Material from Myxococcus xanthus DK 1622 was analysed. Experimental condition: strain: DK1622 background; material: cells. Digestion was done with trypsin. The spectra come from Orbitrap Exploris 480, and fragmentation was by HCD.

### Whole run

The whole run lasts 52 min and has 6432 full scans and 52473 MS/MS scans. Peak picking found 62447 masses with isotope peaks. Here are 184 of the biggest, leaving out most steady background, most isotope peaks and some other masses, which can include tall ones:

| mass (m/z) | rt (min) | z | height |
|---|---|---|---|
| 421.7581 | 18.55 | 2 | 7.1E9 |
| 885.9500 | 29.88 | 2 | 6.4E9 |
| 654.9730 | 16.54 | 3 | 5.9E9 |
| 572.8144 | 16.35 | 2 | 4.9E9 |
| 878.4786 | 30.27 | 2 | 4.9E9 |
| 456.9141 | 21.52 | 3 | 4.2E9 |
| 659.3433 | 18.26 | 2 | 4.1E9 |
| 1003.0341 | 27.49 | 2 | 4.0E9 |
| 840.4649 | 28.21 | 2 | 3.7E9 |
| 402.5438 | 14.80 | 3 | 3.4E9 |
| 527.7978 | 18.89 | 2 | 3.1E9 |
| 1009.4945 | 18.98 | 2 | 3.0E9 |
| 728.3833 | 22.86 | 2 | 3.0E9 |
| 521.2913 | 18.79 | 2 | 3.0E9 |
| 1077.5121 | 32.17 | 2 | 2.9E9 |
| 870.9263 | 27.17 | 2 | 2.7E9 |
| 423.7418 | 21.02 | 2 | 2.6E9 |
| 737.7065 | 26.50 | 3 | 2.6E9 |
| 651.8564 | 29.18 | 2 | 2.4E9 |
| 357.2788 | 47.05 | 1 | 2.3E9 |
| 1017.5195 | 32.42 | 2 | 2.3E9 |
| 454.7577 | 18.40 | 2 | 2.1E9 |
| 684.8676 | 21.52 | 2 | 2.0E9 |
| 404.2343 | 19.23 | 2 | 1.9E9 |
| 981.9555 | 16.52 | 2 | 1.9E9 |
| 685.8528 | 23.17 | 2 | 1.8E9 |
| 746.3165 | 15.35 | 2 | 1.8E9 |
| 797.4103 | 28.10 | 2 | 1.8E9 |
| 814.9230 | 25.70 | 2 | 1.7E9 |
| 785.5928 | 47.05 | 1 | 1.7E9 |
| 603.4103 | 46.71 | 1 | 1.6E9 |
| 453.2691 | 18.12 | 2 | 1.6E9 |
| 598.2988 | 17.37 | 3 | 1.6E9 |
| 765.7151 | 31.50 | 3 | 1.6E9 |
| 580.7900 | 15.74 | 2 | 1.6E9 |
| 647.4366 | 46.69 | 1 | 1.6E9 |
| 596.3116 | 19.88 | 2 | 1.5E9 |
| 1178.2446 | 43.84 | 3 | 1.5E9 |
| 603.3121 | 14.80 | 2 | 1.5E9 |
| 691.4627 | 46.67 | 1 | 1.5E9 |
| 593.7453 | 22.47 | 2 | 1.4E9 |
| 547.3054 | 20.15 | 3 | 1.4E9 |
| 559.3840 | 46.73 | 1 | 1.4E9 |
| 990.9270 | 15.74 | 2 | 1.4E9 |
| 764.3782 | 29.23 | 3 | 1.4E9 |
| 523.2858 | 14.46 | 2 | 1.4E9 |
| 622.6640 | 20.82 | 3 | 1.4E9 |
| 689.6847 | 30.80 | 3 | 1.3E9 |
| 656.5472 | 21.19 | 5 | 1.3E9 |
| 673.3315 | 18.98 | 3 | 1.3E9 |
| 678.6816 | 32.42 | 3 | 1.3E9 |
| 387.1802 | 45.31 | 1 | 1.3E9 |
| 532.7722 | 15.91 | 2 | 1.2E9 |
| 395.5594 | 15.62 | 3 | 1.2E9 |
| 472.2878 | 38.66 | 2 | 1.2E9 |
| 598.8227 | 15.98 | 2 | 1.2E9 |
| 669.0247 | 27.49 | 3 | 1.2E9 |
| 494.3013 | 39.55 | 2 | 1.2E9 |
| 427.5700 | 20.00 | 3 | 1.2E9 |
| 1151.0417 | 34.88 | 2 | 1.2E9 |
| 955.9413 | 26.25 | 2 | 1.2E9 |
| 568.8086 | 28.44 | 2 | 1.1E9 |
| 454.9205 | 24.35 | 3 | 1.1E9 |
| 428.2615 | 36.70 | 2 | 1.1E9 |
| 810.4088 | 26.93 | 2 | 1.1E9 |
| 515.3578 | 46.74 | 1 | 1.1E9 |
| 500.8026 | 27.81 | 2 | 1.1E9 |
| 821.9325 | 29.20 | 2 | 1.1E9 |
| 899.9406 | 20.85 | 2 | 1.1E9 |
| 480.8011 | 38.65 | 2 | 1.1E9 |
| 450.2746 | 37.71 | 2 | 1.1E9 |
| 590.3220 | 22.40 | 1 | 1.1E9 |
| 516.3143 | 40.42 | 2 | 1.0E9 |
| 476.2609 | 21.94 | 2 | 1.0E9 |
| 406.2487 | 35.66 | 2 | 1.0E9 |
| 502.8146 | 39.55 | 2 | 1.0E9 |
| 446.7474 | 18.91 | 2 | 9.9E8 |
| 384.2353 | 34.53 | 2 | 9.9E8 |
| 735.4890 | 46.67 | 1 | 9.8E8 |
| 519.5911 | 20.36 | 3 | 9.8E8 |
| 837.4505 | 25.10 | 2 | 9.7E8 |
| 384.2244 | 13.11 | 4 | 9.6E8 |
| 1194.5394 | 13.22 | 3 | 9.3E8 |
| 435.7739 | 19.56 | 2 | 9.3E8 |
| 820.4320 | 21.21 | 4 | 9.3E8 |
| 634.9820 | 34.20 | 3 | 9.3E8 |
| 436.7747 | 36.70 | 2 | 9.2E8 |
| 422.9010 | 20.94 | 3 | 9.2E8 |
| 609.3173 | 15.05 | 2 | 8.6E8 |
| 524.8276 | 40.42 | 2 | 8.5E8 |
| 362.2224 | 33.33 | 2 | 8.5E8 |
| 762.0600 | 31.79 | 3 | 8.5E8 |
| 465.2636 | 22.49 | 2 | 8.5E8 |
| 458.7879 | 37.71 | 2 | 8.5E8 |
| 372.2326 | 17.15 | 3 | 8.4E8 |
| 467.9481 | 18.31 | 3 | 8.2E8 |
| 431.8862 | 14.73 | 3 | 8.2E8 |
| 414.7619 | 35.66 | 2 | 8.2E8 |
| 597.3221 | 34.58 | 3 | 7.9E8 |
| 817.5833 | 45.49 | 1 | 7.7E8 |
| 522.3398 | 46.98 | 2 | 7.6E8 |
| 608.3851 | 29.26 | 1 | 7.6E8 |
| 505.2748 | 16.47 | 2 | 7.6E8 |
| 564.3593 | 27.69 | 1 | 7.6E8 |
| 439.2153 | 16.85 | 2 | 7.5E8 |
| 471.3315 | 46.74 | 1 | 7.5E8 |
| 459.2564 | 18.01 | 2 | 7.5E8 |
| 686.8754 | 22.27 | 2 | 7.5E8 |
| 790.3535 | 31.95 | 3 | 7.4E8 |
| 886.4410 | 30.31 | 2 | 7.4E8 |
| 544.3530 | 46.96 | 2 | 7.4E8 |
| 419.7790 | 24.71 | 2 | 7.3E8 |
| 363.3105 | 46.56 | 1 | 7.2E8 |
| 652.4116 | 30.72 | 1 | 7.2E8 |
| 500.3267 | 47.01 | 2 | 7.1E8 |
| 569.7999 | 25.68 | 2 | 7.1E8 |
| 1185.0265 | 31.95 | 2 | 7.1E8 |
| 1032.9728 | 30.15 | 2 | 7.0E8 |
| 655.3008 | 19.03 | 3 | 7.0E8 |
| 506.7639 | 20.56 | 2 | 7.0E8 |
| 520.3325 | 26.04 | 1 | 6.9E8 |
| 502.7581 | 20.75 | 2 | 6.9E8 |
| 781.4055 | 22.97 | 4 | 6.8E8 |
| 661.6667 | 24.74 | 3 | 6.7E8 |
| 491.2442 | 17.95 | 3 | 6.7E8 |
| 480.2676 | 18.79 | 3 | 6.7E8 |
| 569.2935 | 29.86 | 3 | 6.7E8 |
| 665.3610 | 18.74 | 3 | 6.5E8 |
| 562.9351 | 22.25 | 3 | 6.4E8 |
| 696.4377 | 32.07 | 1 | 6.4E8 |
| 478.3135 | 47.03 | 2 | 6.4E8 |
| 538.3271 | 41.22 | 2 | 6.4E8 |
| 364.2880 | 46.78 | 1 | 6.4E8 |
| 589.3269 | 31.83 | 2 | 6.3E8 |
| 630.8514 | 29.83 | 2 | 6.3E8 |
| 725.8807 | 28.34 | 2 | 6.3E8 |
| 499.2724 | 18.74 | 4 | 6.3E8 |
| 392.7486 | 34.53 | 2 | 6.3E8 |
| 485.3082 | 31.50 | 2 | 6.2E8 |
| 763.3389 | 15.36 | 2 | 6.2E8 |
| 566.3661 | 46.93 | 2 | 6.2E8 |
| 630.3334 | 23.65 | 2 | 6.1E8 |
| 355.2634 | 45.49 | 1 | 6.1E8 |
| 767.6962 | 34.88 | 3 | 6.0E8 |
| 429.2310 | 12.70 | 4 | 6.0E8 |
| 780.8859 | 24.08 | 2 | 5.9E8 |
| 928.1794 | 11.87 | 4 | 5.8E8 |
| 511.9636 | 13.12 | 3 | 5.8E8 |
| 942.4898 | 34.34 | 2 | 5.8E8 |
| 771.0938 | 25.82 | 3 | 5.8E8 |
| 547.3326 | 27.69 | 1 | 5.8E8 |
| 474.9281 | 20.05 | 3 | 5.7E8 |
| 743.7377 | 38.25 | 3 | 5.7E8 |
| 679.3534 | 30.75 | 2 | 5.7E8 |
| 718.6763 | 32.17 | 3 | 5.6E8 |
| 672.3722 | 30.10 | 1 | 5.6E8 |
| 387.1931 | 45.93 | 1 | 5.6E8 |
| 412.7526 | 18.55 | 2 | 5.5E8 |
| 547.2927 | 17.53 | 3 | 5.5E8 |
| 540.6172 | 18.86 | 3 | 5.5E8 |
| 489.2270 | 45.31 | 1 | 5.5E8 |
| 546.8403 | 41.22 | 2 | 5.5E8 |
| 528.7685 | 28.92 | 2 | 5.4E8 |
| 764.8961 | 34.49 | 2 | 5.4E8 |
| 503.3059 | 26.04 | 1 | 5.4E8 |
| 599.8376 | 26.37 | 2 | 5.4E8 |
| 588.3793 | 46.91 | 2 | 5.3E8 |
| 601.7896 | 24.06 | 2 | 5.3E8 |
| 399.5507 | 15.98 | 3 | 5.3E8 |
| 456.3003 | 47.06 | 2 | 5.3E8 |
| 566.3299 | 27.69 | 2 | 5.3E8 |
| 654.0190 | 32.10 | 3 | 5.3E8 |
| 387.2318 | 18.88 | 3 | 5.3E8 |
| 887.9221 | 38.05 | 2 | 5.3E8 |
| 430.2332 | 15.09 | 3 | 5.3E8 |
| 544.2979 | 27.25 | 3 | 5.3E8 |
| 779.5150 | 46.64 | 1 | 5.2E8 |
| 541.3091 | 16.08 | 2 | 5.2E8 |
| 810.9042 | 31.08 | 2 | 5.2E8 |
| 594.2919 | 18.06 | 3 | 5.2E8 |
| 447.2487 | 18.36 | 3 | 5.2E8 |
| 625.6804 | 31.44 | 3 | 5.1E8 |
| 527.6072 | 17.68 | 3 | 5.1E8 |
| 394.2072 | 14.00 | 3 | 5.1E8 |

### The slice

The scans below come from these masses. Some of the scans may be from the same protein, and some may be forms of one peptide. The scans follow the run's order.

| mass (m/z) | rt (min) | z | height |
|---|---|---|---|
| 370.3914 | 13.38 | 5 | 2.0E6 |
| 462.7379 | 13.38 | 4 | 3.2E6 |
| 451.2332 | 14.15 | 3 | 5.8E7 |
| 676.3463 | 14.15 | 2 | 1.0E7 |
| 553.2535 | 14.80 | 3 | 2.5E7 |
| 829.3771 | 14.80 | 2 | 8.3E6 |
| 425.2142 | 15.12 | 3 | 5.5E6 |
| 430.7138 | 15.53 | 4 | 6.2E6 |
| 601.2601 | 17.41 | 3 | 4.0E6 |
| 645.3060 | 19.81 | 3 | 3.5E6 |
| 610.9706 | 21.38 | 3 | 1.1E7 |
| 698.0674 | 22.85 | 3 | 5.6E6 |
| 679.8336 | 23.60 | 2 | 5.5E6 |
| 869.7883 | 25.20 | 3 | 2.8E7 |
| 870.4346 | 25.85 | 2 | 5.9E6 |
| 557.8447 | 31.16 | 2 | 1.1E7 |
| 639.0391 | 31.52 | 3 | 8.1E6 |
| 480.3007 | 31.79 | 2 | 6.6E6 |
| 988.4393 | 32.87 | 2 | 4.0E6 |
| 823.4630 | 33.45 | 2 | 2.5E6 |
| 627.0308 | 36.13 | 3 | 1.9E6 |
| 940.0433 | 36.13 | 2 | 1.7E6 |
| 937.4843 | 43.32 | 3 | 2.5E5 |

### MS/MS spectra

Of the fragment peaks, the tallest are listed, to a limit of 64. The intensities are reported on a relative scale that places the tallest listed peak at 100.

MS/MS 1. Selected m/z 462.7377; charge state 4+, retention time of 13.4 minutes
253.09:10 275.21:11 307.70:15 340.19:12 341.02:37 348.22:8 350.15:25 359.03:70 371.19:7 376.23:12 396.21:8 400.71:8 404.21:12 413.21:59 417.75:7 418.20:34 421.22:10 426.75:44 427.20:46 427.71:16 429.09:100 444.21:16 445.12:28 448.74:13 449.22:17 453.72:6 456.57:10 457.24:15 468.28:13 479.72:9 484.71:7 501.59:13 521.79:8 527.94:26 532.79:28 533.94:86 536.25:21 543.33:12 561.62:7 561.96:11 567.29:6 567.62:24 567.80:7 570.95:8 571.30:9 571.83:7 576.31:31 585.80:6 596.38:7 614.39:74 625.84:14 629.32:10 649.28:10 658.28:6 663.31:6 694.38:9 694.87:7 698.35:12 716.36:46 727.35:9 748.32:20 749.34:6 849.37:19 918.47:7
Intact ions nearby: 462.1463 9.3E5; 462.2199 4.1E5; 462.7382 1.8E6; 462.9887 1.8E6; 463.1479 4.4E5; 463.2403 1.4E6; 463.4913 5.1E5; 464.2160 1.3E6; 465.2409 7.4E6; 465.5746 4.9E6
Possible peptides:
#1 FTPDHVSPDTHPELKK	confident
Assigned peaks: 275.21 y(2), 307.70 y(5)²⁺, 340.19 int(PEL), 350.15 int(PDH), 376.23 y(6)²⁺, 400.71 y(14)⁴⁺, 417.75 y(7)-H2O²⁺, 421.22 int(HVSP), 426.75 y(7)²⁺, 449.22 int(PDHV), 468.28 int(PELK), 501.59 y(13)³⁺, 532.79 y(9)²⁺, 533.94 y(14)³⁺, 536.25 int(PDHVS), 567.62 y(15)³⁺, 567.80 y(10)-NH3²⁺, 576.31 y(10)²⁺, 596.38 y(5)-H2O, 614.39 y(5), 625.84 y(11)²⁺, 694.38 y(12)²⁺

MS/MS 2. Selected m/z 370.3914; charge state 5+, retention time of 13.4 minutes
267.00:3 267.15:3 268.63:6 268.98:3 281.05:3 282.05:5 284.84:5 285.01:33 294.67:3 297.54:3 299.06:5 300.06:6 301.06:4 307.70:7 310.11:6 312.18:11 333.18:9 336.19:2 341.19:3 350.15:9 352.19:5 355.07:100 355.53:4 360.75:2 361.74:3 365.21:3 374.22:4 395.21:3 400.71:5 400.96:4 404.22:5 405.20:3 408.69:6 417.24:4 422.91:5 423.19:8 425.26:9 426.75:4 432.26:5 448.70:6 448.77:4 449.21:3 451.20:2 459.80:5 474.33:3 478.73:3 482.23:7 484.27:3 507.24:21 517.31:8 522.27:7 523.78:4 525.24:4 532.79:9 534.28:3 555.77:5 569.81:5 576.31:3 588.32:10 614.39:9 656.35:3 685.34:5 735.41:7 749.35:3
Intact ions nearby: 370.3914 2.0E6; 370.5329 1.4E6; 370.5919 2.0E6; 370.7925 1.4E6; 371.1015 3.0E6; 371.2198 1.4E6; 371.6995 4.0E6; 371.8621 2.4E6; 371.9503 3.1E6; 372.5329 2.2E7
The same neutral mass as scan 1, in a different charge state and at about the same time. Recurring here: that scan's y(5), y(5)²⁺, y(7)²⁺, y(9)²⁺ and y(10)²⁺.
Possible peptides:
#1 FTPDHVSPDTHPELKK	probable
Assigned peaks: 284.84 y(7)³⁺, 307.70 y(5)²⁺, 355.53 y(9)³⁺, 426.75 y(7)²⁺, 484.27 y(8)²⁺, 523.78 y(9)-H2O²⁺, 525.24 b(14)³⁺, 532.79 y(9)²⁺, 576.31 y(10)²⁺, 614.39 y(5)

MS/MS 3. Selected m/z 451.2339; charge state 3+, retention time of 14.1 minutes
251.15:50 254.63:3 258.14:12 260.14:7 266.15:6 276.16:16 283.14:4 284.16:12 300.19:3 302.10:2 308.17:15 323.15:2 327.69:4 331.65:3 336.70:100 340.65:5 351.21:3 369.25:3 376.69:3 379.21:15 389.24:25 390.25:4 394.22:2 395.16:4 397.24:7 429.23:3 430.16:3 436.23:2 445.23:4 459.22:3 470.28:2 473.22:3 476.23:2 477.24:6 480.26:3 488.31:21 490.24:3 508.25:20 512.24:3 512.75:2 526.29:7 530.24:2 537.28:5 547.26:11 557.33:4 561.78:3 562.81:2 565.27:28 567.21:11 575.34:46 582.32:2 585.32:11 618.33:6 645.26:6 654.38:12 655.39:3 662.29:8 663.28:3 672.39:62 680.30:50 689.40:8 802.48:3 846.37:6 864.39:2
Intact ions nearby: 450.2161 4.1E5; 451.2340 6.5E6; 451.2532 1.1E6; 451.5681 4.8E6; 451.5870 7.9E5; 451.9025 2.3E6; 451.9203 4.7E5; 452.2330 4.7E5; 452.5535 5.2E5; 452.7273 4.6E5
Possible peptides:
#1 LHGAEGDPSVLEK	confident
Assigned peaks: 251.15 b(2), 254.63 b(5)²⁺, 258.14 y(2)-H2O, 276.16 y(2), 283.14 b(6)²⁺, 284.16 int(PSV), 300.19 int(SVL), 302.10 int(EGD), 308.17 b(3), 327.69 y(6)-H2O²⁺, 331.65 b(7)-H2O²⁺, 336.70 y(6)²⁺, 340.65 b(7)²⁺, 351.21 a(4), 379.21 b(4), 389.24 y(3), 397.24 int(PSVL), 429.23 int(SVLE), 445.23 parent-H2O³⁺, 480.26 a(5), 488.31 y(4), 490.24 b(5)-H2O, 508.25 b(5), 537.28 a(6), 547.26 b(6)-H2O, 557.33 y(5)-H2O, 565.27 b(6), 575.34 y(5), 654.38 y(6)-H2O, 662.29 b(7)-H2O, 672.39 y(6), 680.30 b(7), 846.37 b(9)-H2O, 864.39 b(9)

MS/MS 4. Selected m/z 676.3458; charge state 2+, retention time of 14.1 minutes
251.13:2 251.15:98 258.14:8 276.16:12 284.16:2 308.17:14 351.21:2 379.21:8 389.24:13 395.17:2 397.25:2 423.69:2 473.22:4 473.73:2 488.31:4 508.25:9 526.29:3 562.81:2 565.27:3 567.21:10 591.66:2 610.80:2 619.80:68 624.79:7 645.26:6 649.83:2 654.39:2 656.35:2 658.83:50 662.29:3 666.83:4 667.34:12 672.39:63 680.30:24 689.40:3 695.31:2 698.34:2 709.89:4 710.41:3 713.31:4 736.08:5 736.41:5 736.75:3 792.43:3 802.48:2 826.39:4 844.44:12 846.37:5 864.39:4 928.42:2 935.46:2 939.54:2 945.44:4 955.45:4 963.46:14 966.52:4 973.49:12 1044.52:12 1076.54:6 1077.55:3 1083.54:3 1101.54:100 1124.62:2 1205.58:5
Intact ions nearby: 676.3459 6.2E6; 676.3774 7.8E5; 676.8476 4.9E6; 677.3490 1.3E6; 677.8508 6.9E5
The same neutral mass as scan 3, in a different charge state and at about the same time. The peaks in common include that scan's b(5), b(6), b(7), b(9), y(2), y(3), y(4) and y(6).
Possible peptides:
#1 LHGAEGDPSVLEK	confident
Assigned peaks: 251.15 b(2), 258.14 y(2)-H2O, 276.16 y(2), 284.16 int(PSV), 308.17 b(3), 351.21 a(4), 379.21 b(4), 389.24 y(3), 395.17 int(HGAE), 397.25 int(PSVL), 423.69 b(9)-H2O²⁺, 473.22 b(10)-H2O²⁺, 488.31 y(4), 508.25 b(5), 526.29 int(PSVLE), 565.27 b(6), 610.80 y(12)-H2O²⁺, 619.80 y(12)²⁺, 654.39 y(6)-H2O, 662.29 b(7)-H2O, 667.34 parent-H2O²⁺, 672.39 y(6), 680.30 b(7), 844.44 y(8), 846.37 b(9)-H2O, 864.39 b(9), 935.46 a(10), 945.44 b(10)-H2O, 963.46 b(10), 973.49 y(9), 1044.52 y(10), 1076.54 b(11), 1083.54 y(11)-H2O, 1101.54 y(11), 1205.58 b(12)

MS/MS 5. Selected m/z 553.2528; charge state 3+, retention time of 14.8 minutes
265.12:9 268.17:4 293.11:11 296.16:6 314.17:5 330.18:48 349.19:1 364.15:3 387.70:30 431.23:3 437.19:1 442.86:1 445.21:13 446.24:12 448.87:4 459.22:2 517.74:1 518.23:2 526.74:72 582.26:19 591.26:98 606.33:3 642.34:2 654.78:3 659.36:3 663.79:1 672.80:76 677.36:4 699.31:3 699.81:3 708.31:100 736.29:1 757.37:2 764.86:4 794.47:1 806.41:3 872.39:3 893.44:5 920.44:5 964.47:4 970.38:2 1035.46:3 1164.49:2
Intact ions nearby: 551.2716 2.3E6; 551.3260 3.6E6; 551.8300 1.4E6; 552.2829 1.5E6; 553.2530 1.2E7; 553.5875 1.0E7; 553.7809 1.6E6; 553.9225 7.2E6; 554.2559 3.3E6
Possible peptides:
#1 ELAYEYDDGRPSSR	confident
Assigned peaks: 265.12 int(YE-CO), 293.11 int(YE), 296.16 b(3)-H2O, 314.17 b(3), 330.18 y(6)²⁺, 364.15 int(AYE), 387.70 y(7)²⁺, 445.21 y(8)²⁺, 446.24 y(4), 448.87 y(11)³⁺, 459.22 b(4)-H2O, 517.74 y(9)-H2O²⁺, 518.23 y(9)-NH3²⁺, 526.74 y(9)²⁺, 582.26 y(10)-H2O²⁺, 591.26 y(10)²⁺, 642.34 y(6)-NH3, 659.36 y(6), 663.79 y(11)-H2O²⁺, 672.80 y(11)²⁺, 699.31 y(12)-H2O²⁺, 699.81 y(12)-NH3²⁺, 708.31 y(12)²⁺, 764.86 y(13)²⁺, 872.39 y(8)-NH3, 1035.46 y(9)-NH3, 1164.49 y(10)-NH3

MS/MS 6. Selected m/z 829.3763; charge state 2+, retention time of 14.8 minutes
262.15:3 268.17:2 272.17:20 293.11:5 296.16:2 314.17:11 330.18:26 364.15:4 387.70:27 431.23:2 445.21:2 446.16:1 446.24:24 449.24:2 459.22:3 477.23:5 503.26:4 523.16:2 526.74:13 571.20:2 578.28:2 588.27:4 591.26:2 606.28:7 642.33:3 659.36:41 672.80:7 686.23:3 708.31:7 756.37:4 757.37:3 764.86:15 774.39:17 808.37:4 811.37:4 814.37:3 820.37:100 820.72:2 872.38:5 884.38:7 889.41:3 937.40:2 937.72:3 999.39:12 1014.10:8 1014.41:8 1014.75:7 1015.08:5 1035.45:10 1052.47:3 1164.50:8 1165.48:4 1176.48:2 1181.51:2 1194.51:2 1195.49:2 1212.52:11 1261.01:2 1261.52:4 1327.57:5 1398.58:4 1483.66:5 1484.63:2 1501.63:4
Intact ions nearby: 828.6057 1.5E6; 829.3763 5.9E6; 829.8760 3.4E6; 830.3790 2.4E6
The same neutral mass as scan 5, in a different charge state and at about the same time. The peaks in common include that scan's y(6), y(7)²⁺, y(8)²⁺, y(9)²⁺, y(10)²⁺, y(11)²⁺, y(12)²⁺ and y(13)²⁺.
Possible peptides:
#1 ELAYEYDDGRPSSR	confident
Assigned peaks: 262.15 y(2), 293.11 int(YE), 296.16 b(3)-H2O, 314.17 b(3), 364.15 int(AYE), 387.70 y(7)²⁺, 445.21 y(8)²⁺, 446.24 y(4), 449.24 a(4), 459.22 b(4)-H2O, 477.23 b(4), 523.16 int(EYDD), 526.74 y(9)²⁺, 571.20 int(YEYD), 578.28 a(5), 588.27 b(5)-H2O, 591.26 y(10)²⁺, 606.28 b(5), 642.33 y(6)-NH3, 659.36 y(6), 672.80 y(11)²⁺, 708.31 y(12)²⁺, 756.37 y(7)-H2O, 757.37 y(7)-NH3, 764.86 y(13)²⁺, 774.39 y(7), 820.37 parent-H2O²⁺, 872.38 y(8)-NH3, 884.38 b(7), 889.41 y(8), 999.39 b(8), 1035.45 y(9)-NH3, 1052.47 y(9), 1164.50 y(10)-NH3, 1181.51 y(10), 1194.51 b(10)-H2O, 1195.49 b(10)-NH3, 1212.52 b(10), 1327.57 y(11)-NH3, 1398.58 y(12)-NH3

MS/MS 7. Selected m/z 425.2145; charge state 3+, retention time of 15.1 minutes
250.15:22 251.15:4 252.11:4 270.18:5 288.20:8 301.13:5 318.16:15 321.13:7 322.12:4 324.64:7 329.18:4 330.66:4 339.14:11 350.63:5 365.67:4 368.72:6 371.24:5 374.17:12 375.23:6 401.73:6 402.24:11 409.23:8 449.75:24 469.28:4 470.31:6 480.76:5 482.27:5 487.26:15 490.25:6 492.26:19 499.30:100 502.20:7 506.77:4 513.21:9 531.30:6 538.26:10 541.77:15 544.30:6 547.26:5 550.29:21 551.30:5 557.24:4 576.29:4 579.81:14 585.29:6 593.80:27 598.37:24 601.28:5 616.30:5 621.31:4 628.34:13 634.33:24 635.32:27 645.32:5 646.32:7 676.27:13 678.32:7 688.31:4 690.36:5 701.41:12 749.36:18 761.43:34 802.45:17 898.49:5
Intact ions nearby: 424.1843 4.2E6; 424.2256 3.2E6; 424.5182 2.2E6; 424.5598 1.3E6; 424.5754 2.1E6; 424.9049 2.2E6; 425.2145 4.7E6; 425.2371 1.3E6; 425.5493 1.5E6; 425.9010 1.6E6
Possible peptides:
#1 SSSNHYVPNLR	confident
Assigned peaks: 250.15 y(4)²⁺, 252.11 int(NH), 288.20 y(2), 301.13 int(HY), 321.13 int(SNH-H2O), 339.14 int(SNH), 402.24 y(3), 449.75 y(7)²⁺, 482.27 y(4)-NH3, 499.30 y(4), 502.20 int(SNHY), 506.77 y(8)²⁺, 513.21 b(5), 541.77 y(9)-NH3²⁺, 550.29 y(9)²⁺, 585.29 y(10)-NH3²⁺, 593.80 y(10)²⁺, 598.37 y(5), 676.27 b(6), 761.43 y(6), 898.49 y(7)

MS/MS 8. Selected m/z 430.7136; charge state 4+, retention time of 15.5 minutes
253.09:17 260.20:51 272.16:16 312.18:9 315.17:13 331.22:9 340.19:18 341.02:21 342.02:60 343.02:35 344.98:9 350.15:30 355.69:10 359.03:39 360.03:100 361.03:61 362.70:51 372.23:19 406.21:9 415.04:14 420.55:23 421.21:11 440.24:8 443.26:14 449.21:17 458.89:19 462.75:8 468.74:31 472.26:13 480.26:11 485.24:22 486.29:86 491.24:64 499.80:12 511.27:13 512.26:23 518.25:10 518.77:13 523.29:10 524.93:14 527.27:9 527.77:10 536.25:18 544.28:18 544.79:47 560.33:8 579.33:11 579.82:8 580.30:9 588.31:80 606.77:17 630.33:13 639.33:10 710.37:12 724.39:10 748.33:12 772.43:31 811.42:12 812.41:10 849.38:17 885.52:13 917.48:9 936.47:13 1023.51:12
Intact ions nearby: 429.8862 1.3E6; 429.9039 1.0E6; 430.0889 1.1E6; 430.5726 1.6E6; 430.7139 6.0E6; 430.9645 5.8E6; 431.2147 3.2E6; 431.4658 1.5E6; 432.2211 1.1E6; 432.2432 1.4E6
Relative to scan 2, the neutral mass is about 128.10 Da lighter. Shifted by that mass, divided by the ion's charge: scan 2's y(5) to 486.29 (y(4) here), y(7)²⁺ to 362.70 (y(6)²⁺ here), y(9)²⁺ to 468.74 (y(8)²⁺ here), y(10)²⁺ to 512.26 (y(9)²⁺ here).
Possible peptides:
#1 FTPDHVSPDTHPELK	confident
Assigned peaks: 260.20 y(2), 312.18 y(5)²⁺, 340.19 int(PEL), 350.15 int(PDH), 362.70 y(6)²⁺, 420.55 y(11)³⁺, 449.21 int(PDHV), 458.89 y(12)³⁺, 468.74 y(8)²⁺, 486.29 y(4), 491.24 y(13)³⁺, 512.26 y(9)²⁺, 524.93 y(14)³⁺, 536.25 int(PDHVS), 630.33 y(11)²⁺, 724.39 y(6), 936.47 y(8), 1023.51 y(9)
Probably mixed in: SFELTAQAHQR (3+, m/z 429.89): 440.24 y(3), 511.27 y(4), 639.33 y(5), 710.37 y(6), 811.42 y(7)

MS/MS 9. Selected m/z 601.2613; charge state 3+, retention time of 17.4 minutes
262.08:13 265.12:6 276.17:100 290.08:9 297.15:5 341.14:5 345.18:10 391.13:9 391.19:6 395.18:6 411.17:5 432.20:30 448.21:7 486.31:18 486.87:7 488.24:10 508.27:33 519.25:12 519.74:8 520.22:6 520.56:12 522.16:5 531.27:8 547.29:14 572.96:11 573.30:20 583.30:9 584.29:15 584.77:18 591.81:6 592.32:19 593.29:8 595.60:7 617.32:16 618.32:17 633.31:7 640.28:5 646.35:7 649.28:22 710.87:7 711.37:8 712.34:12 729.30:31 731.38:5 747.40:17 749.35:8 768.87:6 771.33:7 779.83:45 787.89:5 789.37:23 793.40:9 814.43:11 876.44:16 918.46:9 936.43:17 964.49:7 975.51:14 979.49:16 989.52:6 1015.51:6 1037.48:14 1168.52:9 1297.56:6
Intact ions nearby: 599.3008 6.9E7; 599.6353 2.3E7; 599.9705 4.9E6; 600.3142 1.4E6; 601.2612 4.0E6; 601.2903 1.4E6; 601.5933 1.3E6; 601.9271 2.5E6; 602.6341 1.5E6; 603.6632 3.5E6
Possible peptides:
#1 GSVTC(+57.02)EMTFGDGKPC(+57.02)R	confident
Assigned peaks: 345.18 b(4), 391.13 int(TC(+57.02)E), 395.18 y(7)²⁺, 432.20 y(3), 519.25 y(9)²⁺, 520.22 y(13)³⁺, 522.16 int(TC(+57.02)EM), 584.77 y(10)²⁺, 617.32 y(5), 640.28 y(11)-H2O²⁺, 649.28 y(11)²⁺, 729.30 y(12)²⁺, 779.83 y(13)²⁺, 789.37 y(7), 936.43 y(8), 1037.48 y(9), 1168.52 y(10), 1297.56 y(11)

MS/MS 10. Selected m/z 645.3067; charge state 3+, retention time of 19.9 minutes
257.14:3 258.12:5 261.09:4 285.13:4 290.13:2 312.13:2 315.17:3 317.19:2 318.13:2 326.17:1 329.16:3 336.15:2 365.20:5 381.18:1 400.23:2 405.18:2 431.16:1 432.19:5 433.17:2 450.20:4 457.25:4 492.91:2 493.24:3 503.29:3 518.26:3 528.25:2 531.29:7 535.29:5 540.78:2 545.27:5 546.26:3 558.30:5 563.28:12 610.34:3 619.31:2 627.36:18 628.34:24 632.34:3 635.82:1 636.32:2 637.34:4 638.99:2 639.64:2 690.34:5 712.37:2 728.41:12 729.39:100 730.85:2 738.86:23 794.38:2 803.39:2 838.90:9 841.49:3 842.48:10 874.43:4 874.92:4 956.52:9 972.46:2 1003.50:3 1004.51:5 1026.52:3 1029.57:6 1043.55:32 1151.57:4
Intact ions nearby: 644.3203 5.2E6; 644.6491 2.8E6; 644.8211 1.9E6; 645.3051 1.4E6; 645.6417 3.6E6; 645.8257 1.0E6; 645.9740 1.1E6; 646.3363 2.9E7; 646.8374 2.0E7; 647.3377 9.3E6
Possible peptides:
#1 WAAEPPSDYGESAELRR	probable
Assigned peaks: 258.12 b(2), 329.16 b(3), 540.78 y(9)²⁺, 627.36 y(5)-NH3, 639.64 parent-NH3³⁺, 690.34 y(12)²⁺, 738.86 y(13)²⁺, 794.38 y(14)-H2O²⁺, 803.39 y(14)²⁺, 838.90 y(15)²⁺, 874.43 y(16)²⁺

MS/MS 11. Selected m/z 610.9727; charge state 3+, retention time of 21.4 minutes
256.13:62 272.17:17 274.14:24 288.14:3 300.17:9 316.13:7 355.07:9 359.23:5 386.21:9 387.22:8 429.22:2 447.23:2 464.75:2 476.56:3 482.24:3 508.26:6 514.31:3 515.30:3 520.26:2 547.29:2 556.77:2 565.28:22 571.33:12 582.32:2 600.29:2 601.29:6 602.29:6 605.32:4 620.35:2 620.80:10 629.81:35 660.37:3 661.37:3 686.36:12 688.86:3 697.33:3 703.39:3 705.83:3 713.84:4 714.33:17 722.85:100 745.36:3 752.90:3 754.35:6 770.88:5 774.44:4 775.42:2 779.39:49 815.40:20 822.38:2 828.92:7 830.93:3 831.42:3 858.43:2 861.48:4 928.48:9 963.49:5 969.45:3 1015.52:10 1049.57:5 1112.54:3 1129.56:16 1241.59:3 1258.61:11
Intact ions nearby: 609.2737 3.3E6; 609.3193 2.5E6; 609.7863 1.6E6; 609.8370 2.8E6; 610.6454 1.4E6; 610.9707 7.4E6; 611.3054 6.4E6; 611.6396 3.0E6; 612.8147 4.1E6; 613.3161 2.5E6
Possible peptides:
#1 SSVIWENSLEDGKNPR	confident
Assigned peaks: 256.13 b(3)-H2O, 272.17 y(2), 274.14 b(3), 288.14 int(WE-CO), 300.17 int(IW), 316.13 int(WE), 359.23 a(4), 386.21 y(3), 387.22 b(4), 429.22 int(IWE), 464.75 y(8)²⁺, 508.26 y(9)²⁺, 514.31 y(4), 556.77 y(10)-NH3²⁺, 565.28 y(10)²⁺, 571.33 y(5), 620.80 y(11)-H2O²⁺, 629.81 y(11)²⁺, 686.36 y(6), 713.84 y(12)-H2O²⁺, 722.85 y(12)²⁺, 770.88 y(13)-NH3²⁺, 779.39 y(13)²⁺, 815.40 y(7), 828.92 y(14)²⁺, 928.48 y(8), 1015.52 y(9), 1112.54 y(10)-NH3, 1129.56 y(10), 1258.61 y(11)

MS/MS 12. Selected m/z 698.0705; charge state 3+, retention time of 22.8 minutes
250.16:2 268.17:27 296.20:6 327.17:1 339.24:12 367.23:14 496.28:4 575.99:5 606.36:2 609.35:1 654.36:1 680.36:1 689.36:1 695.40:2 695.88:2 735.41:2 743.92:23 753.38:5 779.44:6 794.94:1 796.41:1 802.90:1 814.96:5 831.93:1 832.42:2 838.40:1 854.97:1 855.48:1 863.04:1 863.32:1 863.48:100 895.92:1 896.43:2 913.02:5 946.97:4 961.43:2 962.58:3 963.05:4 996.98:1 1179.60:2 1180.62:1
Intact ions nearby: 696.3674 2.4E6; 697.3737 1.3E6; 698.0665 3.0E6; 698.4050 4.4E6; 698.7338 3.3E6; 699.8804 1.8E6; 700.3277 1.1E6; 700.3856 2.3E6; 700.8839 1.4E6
Possible peptides:
#1 APVVPAAPPPRPVQAAPVMAR	probable
Assigned peaks: 250.16 b(3)-H2O, 268.17 b(3), 296.20 int(PVV), 339.24 a(4), 367.23 b(4), 606.36 b(7), 695.40 y(13)²⁺, 735.41 y(14)-NH3²⁺, 743.92 y(14)²⁺, 779.44 y(15)²⁺, 814.96 y(16)²⁺, 854.97 y(17)-NH3²⁺, 855.48 y(17)-NH3²⁺+i, 863.48 y(17)²⁺, 913.02 y(18)²⁺

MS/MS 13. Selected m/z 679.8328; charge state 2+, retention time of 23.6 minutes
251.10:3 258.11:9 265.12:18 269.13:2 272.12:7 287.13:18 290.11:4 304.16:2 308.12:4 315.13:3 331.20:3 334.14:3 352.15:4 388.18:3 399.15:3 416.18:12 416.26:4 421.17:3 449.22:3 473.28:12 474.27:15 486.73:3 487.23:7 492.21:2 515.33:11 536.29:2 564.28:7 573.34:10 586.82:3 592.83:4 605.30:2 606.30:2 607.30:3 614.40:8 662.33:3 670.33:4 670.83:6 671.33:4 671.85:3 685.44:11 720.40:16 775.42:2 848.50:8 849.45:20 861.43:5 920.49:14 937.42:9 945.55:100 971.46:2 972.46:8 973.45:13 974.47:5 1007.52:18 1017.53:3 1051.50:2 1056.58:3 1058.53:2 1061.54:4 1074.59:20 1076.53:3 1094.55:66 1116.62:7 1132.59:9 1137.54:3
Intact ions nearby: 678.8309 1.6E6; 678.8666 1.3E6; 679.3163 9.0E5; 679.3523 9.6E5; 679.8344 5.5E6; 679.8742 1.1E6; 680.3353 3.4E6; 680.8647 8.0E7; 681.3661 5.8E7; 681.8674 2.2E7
Possible peptides:
#1 TYSSAEFVGLER	confident
Assigned peaks: 265.12 b(2), 287.13 y(2)-NH3, 304.16 y(2), 334.14 b(3)-H2O, 352.15 b(3), 421.17 b(4)-H2O, 474.27 y(4), 492.21 b(5)-H2O, 573.34 y(5), 670.83 parent-H2O²⁺, 671.33 parent-NH3²⁺, 720.40 y(6), 849.45 y(7), 920.49 y(8), 1007.52 y(9), 1076.53 y(10)-H2O, 1094.55 y(10)

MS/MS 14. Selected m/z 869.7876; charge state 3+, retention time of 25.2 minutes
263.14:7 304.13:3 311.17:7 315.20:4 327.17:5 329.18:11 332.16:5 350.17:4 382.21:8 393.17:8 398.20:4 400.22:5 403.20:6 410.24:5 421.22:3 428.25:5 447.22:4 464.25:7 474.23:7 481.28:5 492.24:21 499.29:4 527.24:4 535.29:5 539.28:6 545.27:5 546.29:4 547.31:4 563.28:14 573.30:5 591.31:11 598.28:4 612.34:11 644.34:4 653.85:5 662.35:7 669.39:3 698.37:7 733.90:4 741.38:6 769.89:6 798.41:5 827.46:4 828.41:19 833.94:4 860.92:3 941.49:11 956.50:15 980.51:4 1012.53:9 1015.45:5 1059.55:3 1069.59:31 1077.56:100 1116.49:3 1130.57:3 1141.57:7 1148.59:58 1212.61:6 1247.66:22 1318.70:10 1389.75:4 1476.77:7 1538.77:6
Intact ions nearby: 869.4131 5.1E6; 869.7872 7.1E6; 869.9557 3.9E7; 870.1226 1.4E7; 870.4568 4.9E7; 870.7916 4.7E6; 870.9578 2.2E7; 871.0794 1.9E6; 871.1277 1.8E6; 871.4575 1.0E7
Possible peptides:
#1 K(+14.02)AAIEAASAELPTGAAEAISEPEAAPK	unlikely
#2 KAAIE(+14.02)AASAELPTGAAEAISEPEAAPK	unlikely
The fragments leave the site open.
Assigned peaks, assuming the first: 315.20 y(3), 327.17 int(PTGA), 398.20 int(PTGAA), 535.29 b(11)²⁺, 612.34 y(6), 653.85 b(14)-H2O²⁺, 669.39 b(7), 698.37 b(15)²⁺, 733.90 b(16)²⁺, 741.38 y(7), 769.89 y(16)²⁺, 798.41 b(17)²⁺, 827.46 b(9), 828.41 y(8), 833.94 b(18)²⁺, 941.49 y(9), 956.50 b(10), 1012.53 y(10), 1069.59 b(11), 1141.57 y(11), 1212.61 y(12), 1538.77 y(16)

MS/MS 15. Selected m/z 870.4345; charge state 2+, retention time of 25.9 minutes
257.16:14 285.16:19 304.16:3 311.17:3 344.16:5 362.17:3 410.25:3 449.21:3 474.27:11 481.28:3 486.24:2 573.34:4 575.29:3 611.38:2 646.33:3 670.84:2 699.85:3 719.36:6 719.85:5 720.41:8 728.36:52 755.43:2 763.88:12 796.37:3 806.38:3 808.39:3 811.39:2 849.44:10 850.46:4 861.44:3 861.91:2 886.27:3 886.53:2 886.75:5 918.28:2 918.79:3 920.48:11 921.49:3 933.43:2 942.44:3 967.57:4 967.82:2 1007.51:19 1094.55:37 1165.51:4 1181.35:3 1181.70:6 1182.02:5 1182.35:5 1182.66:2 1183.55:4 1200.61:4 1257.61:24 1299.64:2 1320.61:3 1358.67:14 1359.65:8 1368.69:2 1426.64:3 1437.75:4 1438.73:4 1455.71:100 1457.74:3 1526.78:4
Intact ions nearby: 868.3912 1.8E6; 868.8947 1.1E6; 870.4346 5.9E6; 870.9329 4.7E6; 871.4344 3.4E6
Compared with scan 13, the neutral mass is about 381.20 Da heavier. Shared peaks include that scan's y(2), y(4), y(5), y(6), y(7), y(8), y(9) and y(10). Moved by the same mass: scan 13's b(2) to 646.33 (b(7) here).
Possible peptides:
#1 AAAAPTYSSAEFVGLER	confident
Assigned peaks: 257.16 a(4), 285.16 b(4), 304.16 y(2), 311.17 int(AAAP), 344.16 int(PTY-H2O), 362.17 int(PTY), 474.27 y(4), 573.34 y(5), 646.33 b(7), 670.84 y(12)-H2O²⁺, 719.36 y(13)-H2O²⁺, 719.85 y(13)-NH3²⁺, 720.41 y(6), 728.36 y(13)²⁺, 763.88 y(14)²⁺, 849.44 y(7), 861.44 parent-H2O²⁺, 861.91 parent-NH3²⁺, 920.48 y(8), 1007.51 y(9), 1094.55 y(10), 1257.61 y(11), 1358.67 y(12), 1455.71 y(13), 1526.78 y(14)

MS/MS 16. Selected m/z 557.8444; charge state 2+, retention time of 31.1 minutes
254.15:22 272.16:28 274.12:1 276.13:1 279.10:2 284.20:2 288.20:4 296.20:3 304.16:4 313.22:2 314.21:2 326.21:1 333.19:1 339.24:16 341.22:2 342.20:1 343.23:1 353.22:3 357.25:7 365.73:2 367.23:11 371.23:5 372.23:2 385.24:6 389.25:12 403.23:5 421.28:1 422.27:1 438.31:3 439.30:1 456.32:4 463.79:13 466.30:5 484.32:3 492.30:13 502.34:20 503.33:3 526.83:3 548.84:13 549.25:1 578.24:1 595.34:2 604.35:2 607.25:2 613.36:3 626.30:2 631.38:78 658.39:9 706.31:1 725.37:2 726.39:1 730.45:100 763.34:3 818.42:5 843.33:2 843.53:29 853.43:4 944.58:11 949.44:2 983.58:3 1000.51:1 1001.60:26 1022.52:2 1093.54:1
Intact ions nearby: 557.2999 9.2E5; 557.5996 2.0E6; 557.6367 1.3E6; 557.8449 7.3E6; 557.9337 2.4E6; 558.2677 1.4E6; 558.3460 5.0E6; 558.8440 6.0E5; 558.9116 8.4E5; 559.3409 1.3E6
Possible peptides:
#1 LGTLVELTLR	confident
Assigned peaks: 254.15 b(3)-H2O, 272.16 b(3), 288.20 y(2), 296.20 int(TLV-H2O), 314.21 int(TLV), 342.20 int(LVE), 357.25 a(4), 365.73 y(6)²⁺, 367.23 b(4)-H2O, 371.23 int(GTLV), 372.23 y(3)-NH3, 385.24 b(4), 389.25 y(3), 422.27 y(7)²⁺, 456.32 a(5), 463.79 y(8)-H2O²⁺, 466.30 b(5)-H2O, 484.32 b(5), 492.30 y(9)-H2O²⁺, 502.34 y(4), 548.84 parent-H2O²⁺, 595.34 b(6)-H2O, 613.36 b(6), 631.38 y(5), 730.45 y(6), 843.53 y(7), 944.58 y(8), 983.58 y(9)-H2O, 1001.60 y(9)
Probably mixed in: GEYDLAGFC(+57.02)VGVVER (3+, m/z 557.60): 304.16 y(2), 403.23 y(3), 658.39 y(6), 706.31 b(7), 818.42 y(7), 1022.52 y(9), 1093.54 y(10)

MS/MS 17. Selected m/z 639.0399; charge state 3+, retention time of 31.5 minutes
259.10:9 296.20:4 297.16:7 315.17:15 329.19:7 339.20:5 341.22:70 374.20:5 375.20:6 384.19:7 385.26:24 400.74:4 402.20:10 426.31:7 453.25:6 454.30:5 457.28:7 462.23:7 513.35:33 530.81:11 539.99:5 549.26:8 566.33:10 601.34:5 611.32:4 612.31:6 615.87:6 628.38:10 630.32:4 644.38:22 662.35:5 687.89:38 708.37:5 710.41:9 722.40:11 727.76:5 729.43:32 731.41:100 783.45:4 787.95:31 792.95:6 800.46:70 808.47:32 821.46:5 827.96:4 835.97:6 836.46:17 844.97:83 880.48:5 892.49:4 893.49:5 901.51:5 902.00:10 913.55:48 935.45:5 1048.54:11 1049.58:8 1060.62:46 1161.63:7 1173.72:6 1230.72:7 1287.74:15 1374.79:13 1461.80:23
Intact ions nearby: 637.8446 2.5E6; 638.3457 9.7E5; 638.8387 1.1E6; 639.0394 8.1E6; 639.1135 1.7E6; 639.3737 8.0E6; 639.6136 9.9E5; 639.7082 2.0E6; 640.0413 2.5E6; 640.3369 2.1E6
Possible peptides:
#1 IINLSSGGLFIATDKPLR	confident
Assigned peaks: 297.16 int(NLS-H2O), 315.17 int(NLS), 341.22 b(3), 375.20 int(GGLF), 385.26 y(3), 400.74 y(7)²⁺, 402.20 int(NLSS), 426.31 a(4), 454.30 b(4), 457.28 y(8)²⁺, 513.35 y(4), 530.81 y(9)²⁺, 615.87 y(11)²⁺, 628.38 b(6), 644.38 y(12)²⁺, 687.89 y(13)²⁺, 722.40 y(14)-H2O²⁺, 729.43 y(6), 731.41 y(14)²⁺, 783.45 y(7)-NH3, 787.95 y(15)²⁺, 800.46 y(7), 835.97 y(16)-H2O²⁺, 836.46 y(16)-NH3²⁺, 844.97 y(16)²⁺, 901.51 y(17)²⁺, 913.55 y(8), 1060.62 y(9), 1173.72 y(10), 1230.72 y(11), 1287.74 b(13), 1374.79 y(13), 1461.80 y(14)

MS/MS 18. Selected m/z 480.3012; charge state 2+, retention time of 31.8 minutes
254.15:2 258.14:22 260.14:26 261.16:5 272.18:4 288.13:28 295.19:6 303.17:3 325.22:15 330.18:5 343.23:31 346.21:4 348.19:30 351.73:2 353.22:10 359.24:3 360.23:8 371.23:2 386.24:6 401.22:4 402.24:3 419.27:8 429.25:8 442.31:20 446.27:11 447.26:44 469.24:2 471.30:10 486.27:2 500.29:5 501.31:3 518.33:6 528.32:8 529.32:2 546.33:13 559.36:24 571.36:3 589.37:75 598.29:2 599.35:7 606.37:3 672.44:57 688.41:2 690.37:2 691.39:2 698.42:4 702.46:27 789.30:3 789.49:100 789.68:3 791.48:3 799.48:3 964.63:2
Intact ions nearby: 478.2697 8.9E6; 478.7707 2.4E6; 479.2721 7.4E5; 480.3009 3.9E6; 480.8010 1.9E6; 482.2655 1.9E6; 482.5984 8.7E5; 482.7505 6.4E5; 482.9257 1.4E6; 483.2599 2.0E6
Possible peptides:
#1 GLSLFVVPK	confident
Assigned peaks: 258.14 b(3), 261.16 int(LF), 295.19 y(5)²⁺, 325.22 y(3)-H2O, 330.18 int(SLF-H2O), 343.23 y(3), 346.21 int(FVV), 348.19 int(SLF), 351.73 y(6)²⁺, 353.22 b(4)-H2O, 360.23 int(LFV), 371.23 b(4), 386.24 y(7)-H2O²⁺, 442.31 y(4), 447.26 int(SLFV), 471.30 parent-H2O²⁺, 500.29 b(5)-H2O, 589.37 y(5), 599.35 b(6)-H2O, 698.42 b(7)-H2O, 702.46 y(6), 789.49 y(7)
Probably mixed in: TWLISALR (2+, m/z 480.29): 288.13 b(2), 359.24 y(3), 401.22 b(3), 446.27 y(4), 559.36 y(5), 672.44 y(6)

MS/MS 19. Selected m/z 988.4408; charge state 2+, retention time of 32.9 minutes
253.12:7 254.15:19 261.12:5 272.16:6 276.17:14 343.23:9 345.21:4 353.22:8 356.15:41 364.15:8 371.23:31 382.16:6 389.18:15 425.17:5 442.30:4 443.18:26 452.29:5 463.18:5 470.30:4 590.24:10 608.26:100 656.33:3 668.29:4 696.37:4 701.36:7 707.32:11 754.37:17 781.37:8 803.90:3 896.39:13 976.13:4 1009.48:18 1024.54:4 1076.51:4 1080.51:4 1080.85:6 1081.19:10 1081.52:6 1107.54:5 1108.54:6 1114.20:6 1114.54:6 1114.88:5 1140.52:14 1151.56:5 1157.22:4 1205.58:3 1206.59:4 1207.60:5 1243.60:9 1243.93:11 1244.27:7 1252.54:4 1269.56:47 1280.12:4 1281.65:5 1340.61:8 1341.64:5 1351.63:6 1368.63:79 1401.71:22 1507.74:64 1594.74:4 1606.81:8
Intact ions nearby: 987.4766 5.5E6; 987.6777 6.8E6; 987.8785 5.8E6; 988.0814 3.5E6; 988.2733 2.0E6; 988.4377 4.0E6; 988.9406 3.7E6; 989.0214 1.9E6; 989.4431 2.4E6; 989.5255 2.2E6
Possible peptides:
#1 MVEHGNLDLMEVPEESF	confident
Assigned peaks: 253.12 y(2), 356.15 int(PEE), 364.15 y(3)-H2O, 382.16 y(3), 443.18 int(PEES), 590.24 y(5)-H2O, 608.26 y(5), 668.29 b(6), 707.32 y(6), 781.37 b(7), 896.39 b(8), 1009.48 b(9), 1080.51 y(9), 1140.52 b(10), 1252.54 b(11)-NH3, 1269.56 b(11), 1351.63 b(12)-NH3, 1368.63 b(12), 1594.74 b(14)

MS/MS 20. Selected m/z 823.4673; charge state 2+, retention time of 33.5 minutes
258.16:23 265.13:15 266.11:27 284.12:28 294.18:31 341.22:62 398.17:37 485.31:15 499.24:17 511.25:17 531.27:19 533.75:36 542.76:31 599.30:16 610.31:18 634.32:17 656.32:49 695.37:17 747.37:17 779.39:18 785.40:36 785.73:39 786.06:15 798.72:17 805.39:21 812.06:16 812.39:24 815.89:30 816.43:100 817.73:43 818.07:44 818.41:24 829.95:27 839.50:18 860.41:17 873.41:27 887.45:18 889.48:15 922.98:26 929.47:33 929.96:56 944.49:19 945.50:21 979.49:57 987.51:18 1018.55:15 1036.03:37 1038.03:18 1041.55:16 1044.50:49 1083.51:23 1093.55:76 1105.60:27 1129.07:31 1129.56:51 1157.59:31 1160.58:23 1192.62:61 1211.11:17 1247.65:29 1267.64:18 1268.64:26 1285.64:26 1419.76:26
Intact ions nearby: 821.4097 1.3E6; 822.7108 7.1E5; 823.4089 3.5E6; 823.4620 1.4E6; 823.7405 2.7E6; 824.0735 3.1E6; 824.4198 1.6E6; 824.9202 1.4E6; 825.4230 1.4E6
Against scan 17, the neutral mass is about 269.18 Da lighter. Recurring here: scan 17's b(3). Shifted by that mass: scan 17's y(13) to 1105.60 (y(11) here), y(14) to 1192.62 (y(12) here).
Possible peptides:
#1 IINLSSGGLFIATDKP	likely
Assigned peaks: 341.22 b(3), 531.27 y(5), 944.49 y(9)-NH3, 945.50 y(9)-NH3+i, 1018.55 y(10), 1105.60 y(11), 1192.62 y(12), 1419.76 y(14)

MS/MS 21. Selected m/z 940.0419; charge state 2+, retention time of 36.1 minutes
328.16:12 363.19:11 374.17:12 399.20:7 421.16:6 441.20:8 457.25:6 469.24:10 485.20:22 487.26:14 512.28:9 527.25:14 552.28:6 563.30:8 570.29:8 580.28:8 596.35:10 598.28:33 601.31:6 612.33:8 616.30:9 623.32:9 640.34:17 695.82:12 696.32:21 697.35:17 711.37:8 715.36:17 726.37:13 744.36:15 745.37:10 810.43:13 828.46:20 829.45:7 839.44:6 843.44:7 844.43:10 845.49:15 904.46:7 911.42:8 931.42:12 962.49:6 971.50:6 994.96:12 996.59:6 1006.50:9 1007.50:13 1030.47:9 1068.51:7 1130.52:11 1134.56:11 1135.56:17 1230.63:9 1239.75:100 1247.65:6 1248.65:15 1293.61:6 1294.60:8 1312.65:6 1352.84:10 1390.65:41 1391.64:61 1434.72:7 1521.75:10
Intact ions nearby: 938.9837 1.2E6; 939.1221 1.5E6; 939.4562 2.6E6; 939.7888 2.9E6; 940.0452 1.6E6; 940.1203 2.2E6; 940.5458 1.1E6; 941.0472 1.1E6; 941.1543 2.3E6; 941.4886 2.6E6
Possible peptides:
#1 AQAQQIPLAIGGAGVLFPK	possible
Assigned peaks: 399.20 b(4), 527.25 b(5), 623.32 b(6)-NH3, 640.34 b(6), 828.46 y(9)-NH3, 845.49 y(9), 1239.75 y(13), 1352.84 y(14)
Probably mixed in: TGGATVEVIPSDGQLPYC(+57.02)MLYTVSEK (3+, m/z 939.12): 363.19 y(3), 563.30 y(5), 616.30 b(7), 715.36 b(8), 1130.52 y(9), 1312.65 b(14), 1390.65 y(11)

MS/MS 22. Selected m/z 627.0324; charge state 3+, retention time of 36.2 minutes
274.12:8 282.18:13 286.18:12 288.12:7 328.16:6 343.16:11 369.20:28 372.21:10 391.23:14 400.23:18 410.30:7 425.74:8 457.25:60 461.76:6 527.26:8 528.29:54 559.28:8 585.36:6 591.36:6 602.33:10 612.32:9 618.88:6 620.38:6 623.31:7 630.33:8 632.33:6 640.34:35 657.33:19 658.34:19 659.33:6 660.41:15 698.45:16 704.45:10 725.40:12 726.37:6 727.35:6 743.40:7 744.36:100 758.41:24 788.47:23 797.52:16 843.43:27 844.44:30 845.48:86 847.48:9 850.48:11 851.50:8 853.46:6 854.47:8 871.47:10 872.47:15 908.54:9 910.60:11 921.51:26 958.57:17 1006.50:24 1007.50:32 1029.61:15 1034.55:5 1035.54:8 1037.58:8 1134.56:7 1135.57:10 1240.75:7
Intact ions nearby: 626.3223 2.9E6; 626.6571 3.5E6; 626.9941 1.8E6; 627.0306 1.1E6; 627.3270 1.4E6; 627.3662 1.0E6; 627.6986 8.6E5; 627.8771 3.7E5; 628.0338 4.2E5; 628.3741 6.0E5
Possible peptides:
#1 AQAQQIPLAIGGAGVLFPK	probable
Assigned peaks: 282.18 int(PLA), 328.16 int(QAQ), 391.23 y(3), 527.26 b(5), 620.38 y(13)²⁺, 623.31 b(6)-NH3, 640.34 b(6), 660.41 y(6), 788.47 y(8), 850.48 b(8), 921.51 b(9), 958.57 y(10), 1029.61 y(11)
Probably mixed in: TLAASWLQYVSEAGPGAR (3+, m/z 626.32): 286.18 b(3), 400.23 y(4), 457.25 y(5), 528.29 y(6), 657.33 y(7), 744.36 y(8), 843.43 y(9), 871.47 b(8), 1006.50 y(10), 1134.56 y(11)

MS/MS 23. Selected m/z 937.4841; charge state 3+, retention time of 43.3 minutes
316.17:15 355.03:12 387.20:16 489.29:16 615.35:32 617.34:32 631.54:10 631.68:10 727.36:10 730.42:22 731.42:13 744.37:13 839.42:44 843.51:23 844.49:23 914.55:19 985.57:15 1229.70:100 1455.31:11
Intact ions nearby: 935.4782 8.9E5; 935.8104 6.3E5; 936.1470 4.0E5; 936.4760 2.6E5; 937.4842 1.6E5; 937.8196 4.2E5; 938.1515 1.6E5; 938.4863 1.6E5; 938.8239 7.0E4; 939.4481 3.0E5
Possible peptides:
#1 VELDGPEVPIMDGSAAPFAALIQSAGVR	probable
Assigned peaks: 387.20 int(AAPF), 489.29 y(5), 615.35 y(12)²⁺, 617.34 y(6), 730.42 y(7), 839.42 b(8), 843.51 y(8), 914.55 y(9), 985.57 y(10), 1229.70 y(12)

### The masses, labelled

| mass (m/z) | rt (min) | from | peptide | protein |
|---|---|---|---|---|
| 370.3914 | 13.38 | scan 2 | FTPDHVSPDTHPELKK | DnaJ domain protein (Q1CZM5) |
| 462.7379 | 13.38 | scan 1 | FTPDHVSPDTHPELKK | DnaJ domain protein (Q1CZM5) |
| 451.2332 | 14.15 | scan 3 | LHGAEGDPSVLEK | PH domain-containing protein (Q1CX30) |
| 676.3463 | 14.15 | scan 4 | LHGAEGDPSVLEK | PH domain-containing protein (Q1CX30) |
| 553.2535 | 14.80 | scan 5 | ELAYEYDDGRPSSR | PH domain-containing protein (Q1CX30) |
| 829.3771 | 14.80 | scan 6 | ELAYEYDDGRPSSR | PH domain-containing protein (Q1CX30) |
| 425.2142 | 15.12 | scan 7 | SSSNHYVPNLR | Acyl-CoA dehydrogenase (Q1DF80) |
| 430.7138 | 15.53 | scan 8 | FTPDHVSPDTHPELK | DnaJ domain protein (Q1CZM5) |
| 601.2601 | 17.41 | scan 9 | GSVTC(+57.02)EMTFGDGKPC(+57.02)R | Acyl-CoA dehydrogenase (Q1DF80) |
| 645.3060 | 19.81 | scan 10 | WAAEPPSDYGESAELRR | Transcriptional regulator (Q1CZD5) |
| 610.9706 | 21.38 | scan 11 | SSVIWENSLEDGKNPR | DnaJ domain protein (Q1CZM5) |
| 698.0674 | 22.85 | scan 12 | APVVPAAPPPRPVQAAPVMAR | DnaJ domain protein (Q1CZM5) |
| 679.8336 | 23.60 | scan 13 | TYSSAEFVGLER | DnaJ domain protein (Q1CZM5) |
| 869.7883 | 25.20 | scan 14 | K(+14.02)AAIEAASAELPTGAAEAISEPEAAPK (only a guess) | PH domain-containing protein (Q1CX30), if the peptide is right |
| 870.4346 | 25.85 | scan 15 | AAAAPTYSSAEFVGLER | DnaJ domain protein (Q1CZM5) |
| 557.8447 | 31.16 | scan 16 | LGTLVELTLR | DnaJ domain protein (Q1CZM5) |
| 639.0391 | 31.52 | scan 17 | IINLSSGGLFIATDKPLR | DnaJ domain protein (Q1CZM5) |
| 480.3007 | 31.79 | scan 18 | GLSLFVVPK | Acyl-CoA dehydrogenase (Q1DF80) |
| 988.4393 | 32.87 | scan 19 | MVEHGNLDLMEVPEESF | Acyl-CoA dehydrogenase (Q1DF80) |
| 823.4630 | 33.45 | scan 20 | IINLSSGGLFIATDKP (uncertain) | DnaJ domain protein (Q1CZM5), if the peptide is right |
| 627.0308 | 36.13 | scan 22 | AQAQQIPLAIGGAGVLFPK | PH domain-containing protein (Q1CX30) |
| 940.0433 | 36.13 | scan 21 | AQAQQIPLAIGGAGVLFPK (uncertain) | PH domain-containing protein (Q1CX30), if the peptide is right |
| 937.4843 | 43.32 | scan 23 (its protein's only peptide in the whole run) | VELDGPEVPIMDGSAAPFAALIQSAGVR | lpxC (rests on one peptide) |

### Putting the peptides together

- Scans 1, 2, 8, 11, 12, 13, 15, 16 and 17: 8 peptides of DnaJ domain protein (MXAN_6013, Q1CZM5). These scans cover residues 32-47, 101-121, 145-161, 186-213 and 225-240 of its 271 residues. Scan 20 may belong here too.
- Scans 3, 4, 5, 6 and 22: 3 peptides of PH domain-containing protein (MXAN_6930, Q1CX30). These scans cover residues 60-72, 235-248 and 260-278 of its 494 residues. Scans 14 and 21 may belong here too.
- Scans 7, 9, 18 and 19: 4 peptides of Acyl-CoA dehydrogenase (MXAN_0422, Q1DF80). These scans cover residues 2-12, 228-236, 264-279 and 588-604 of its 604 residues.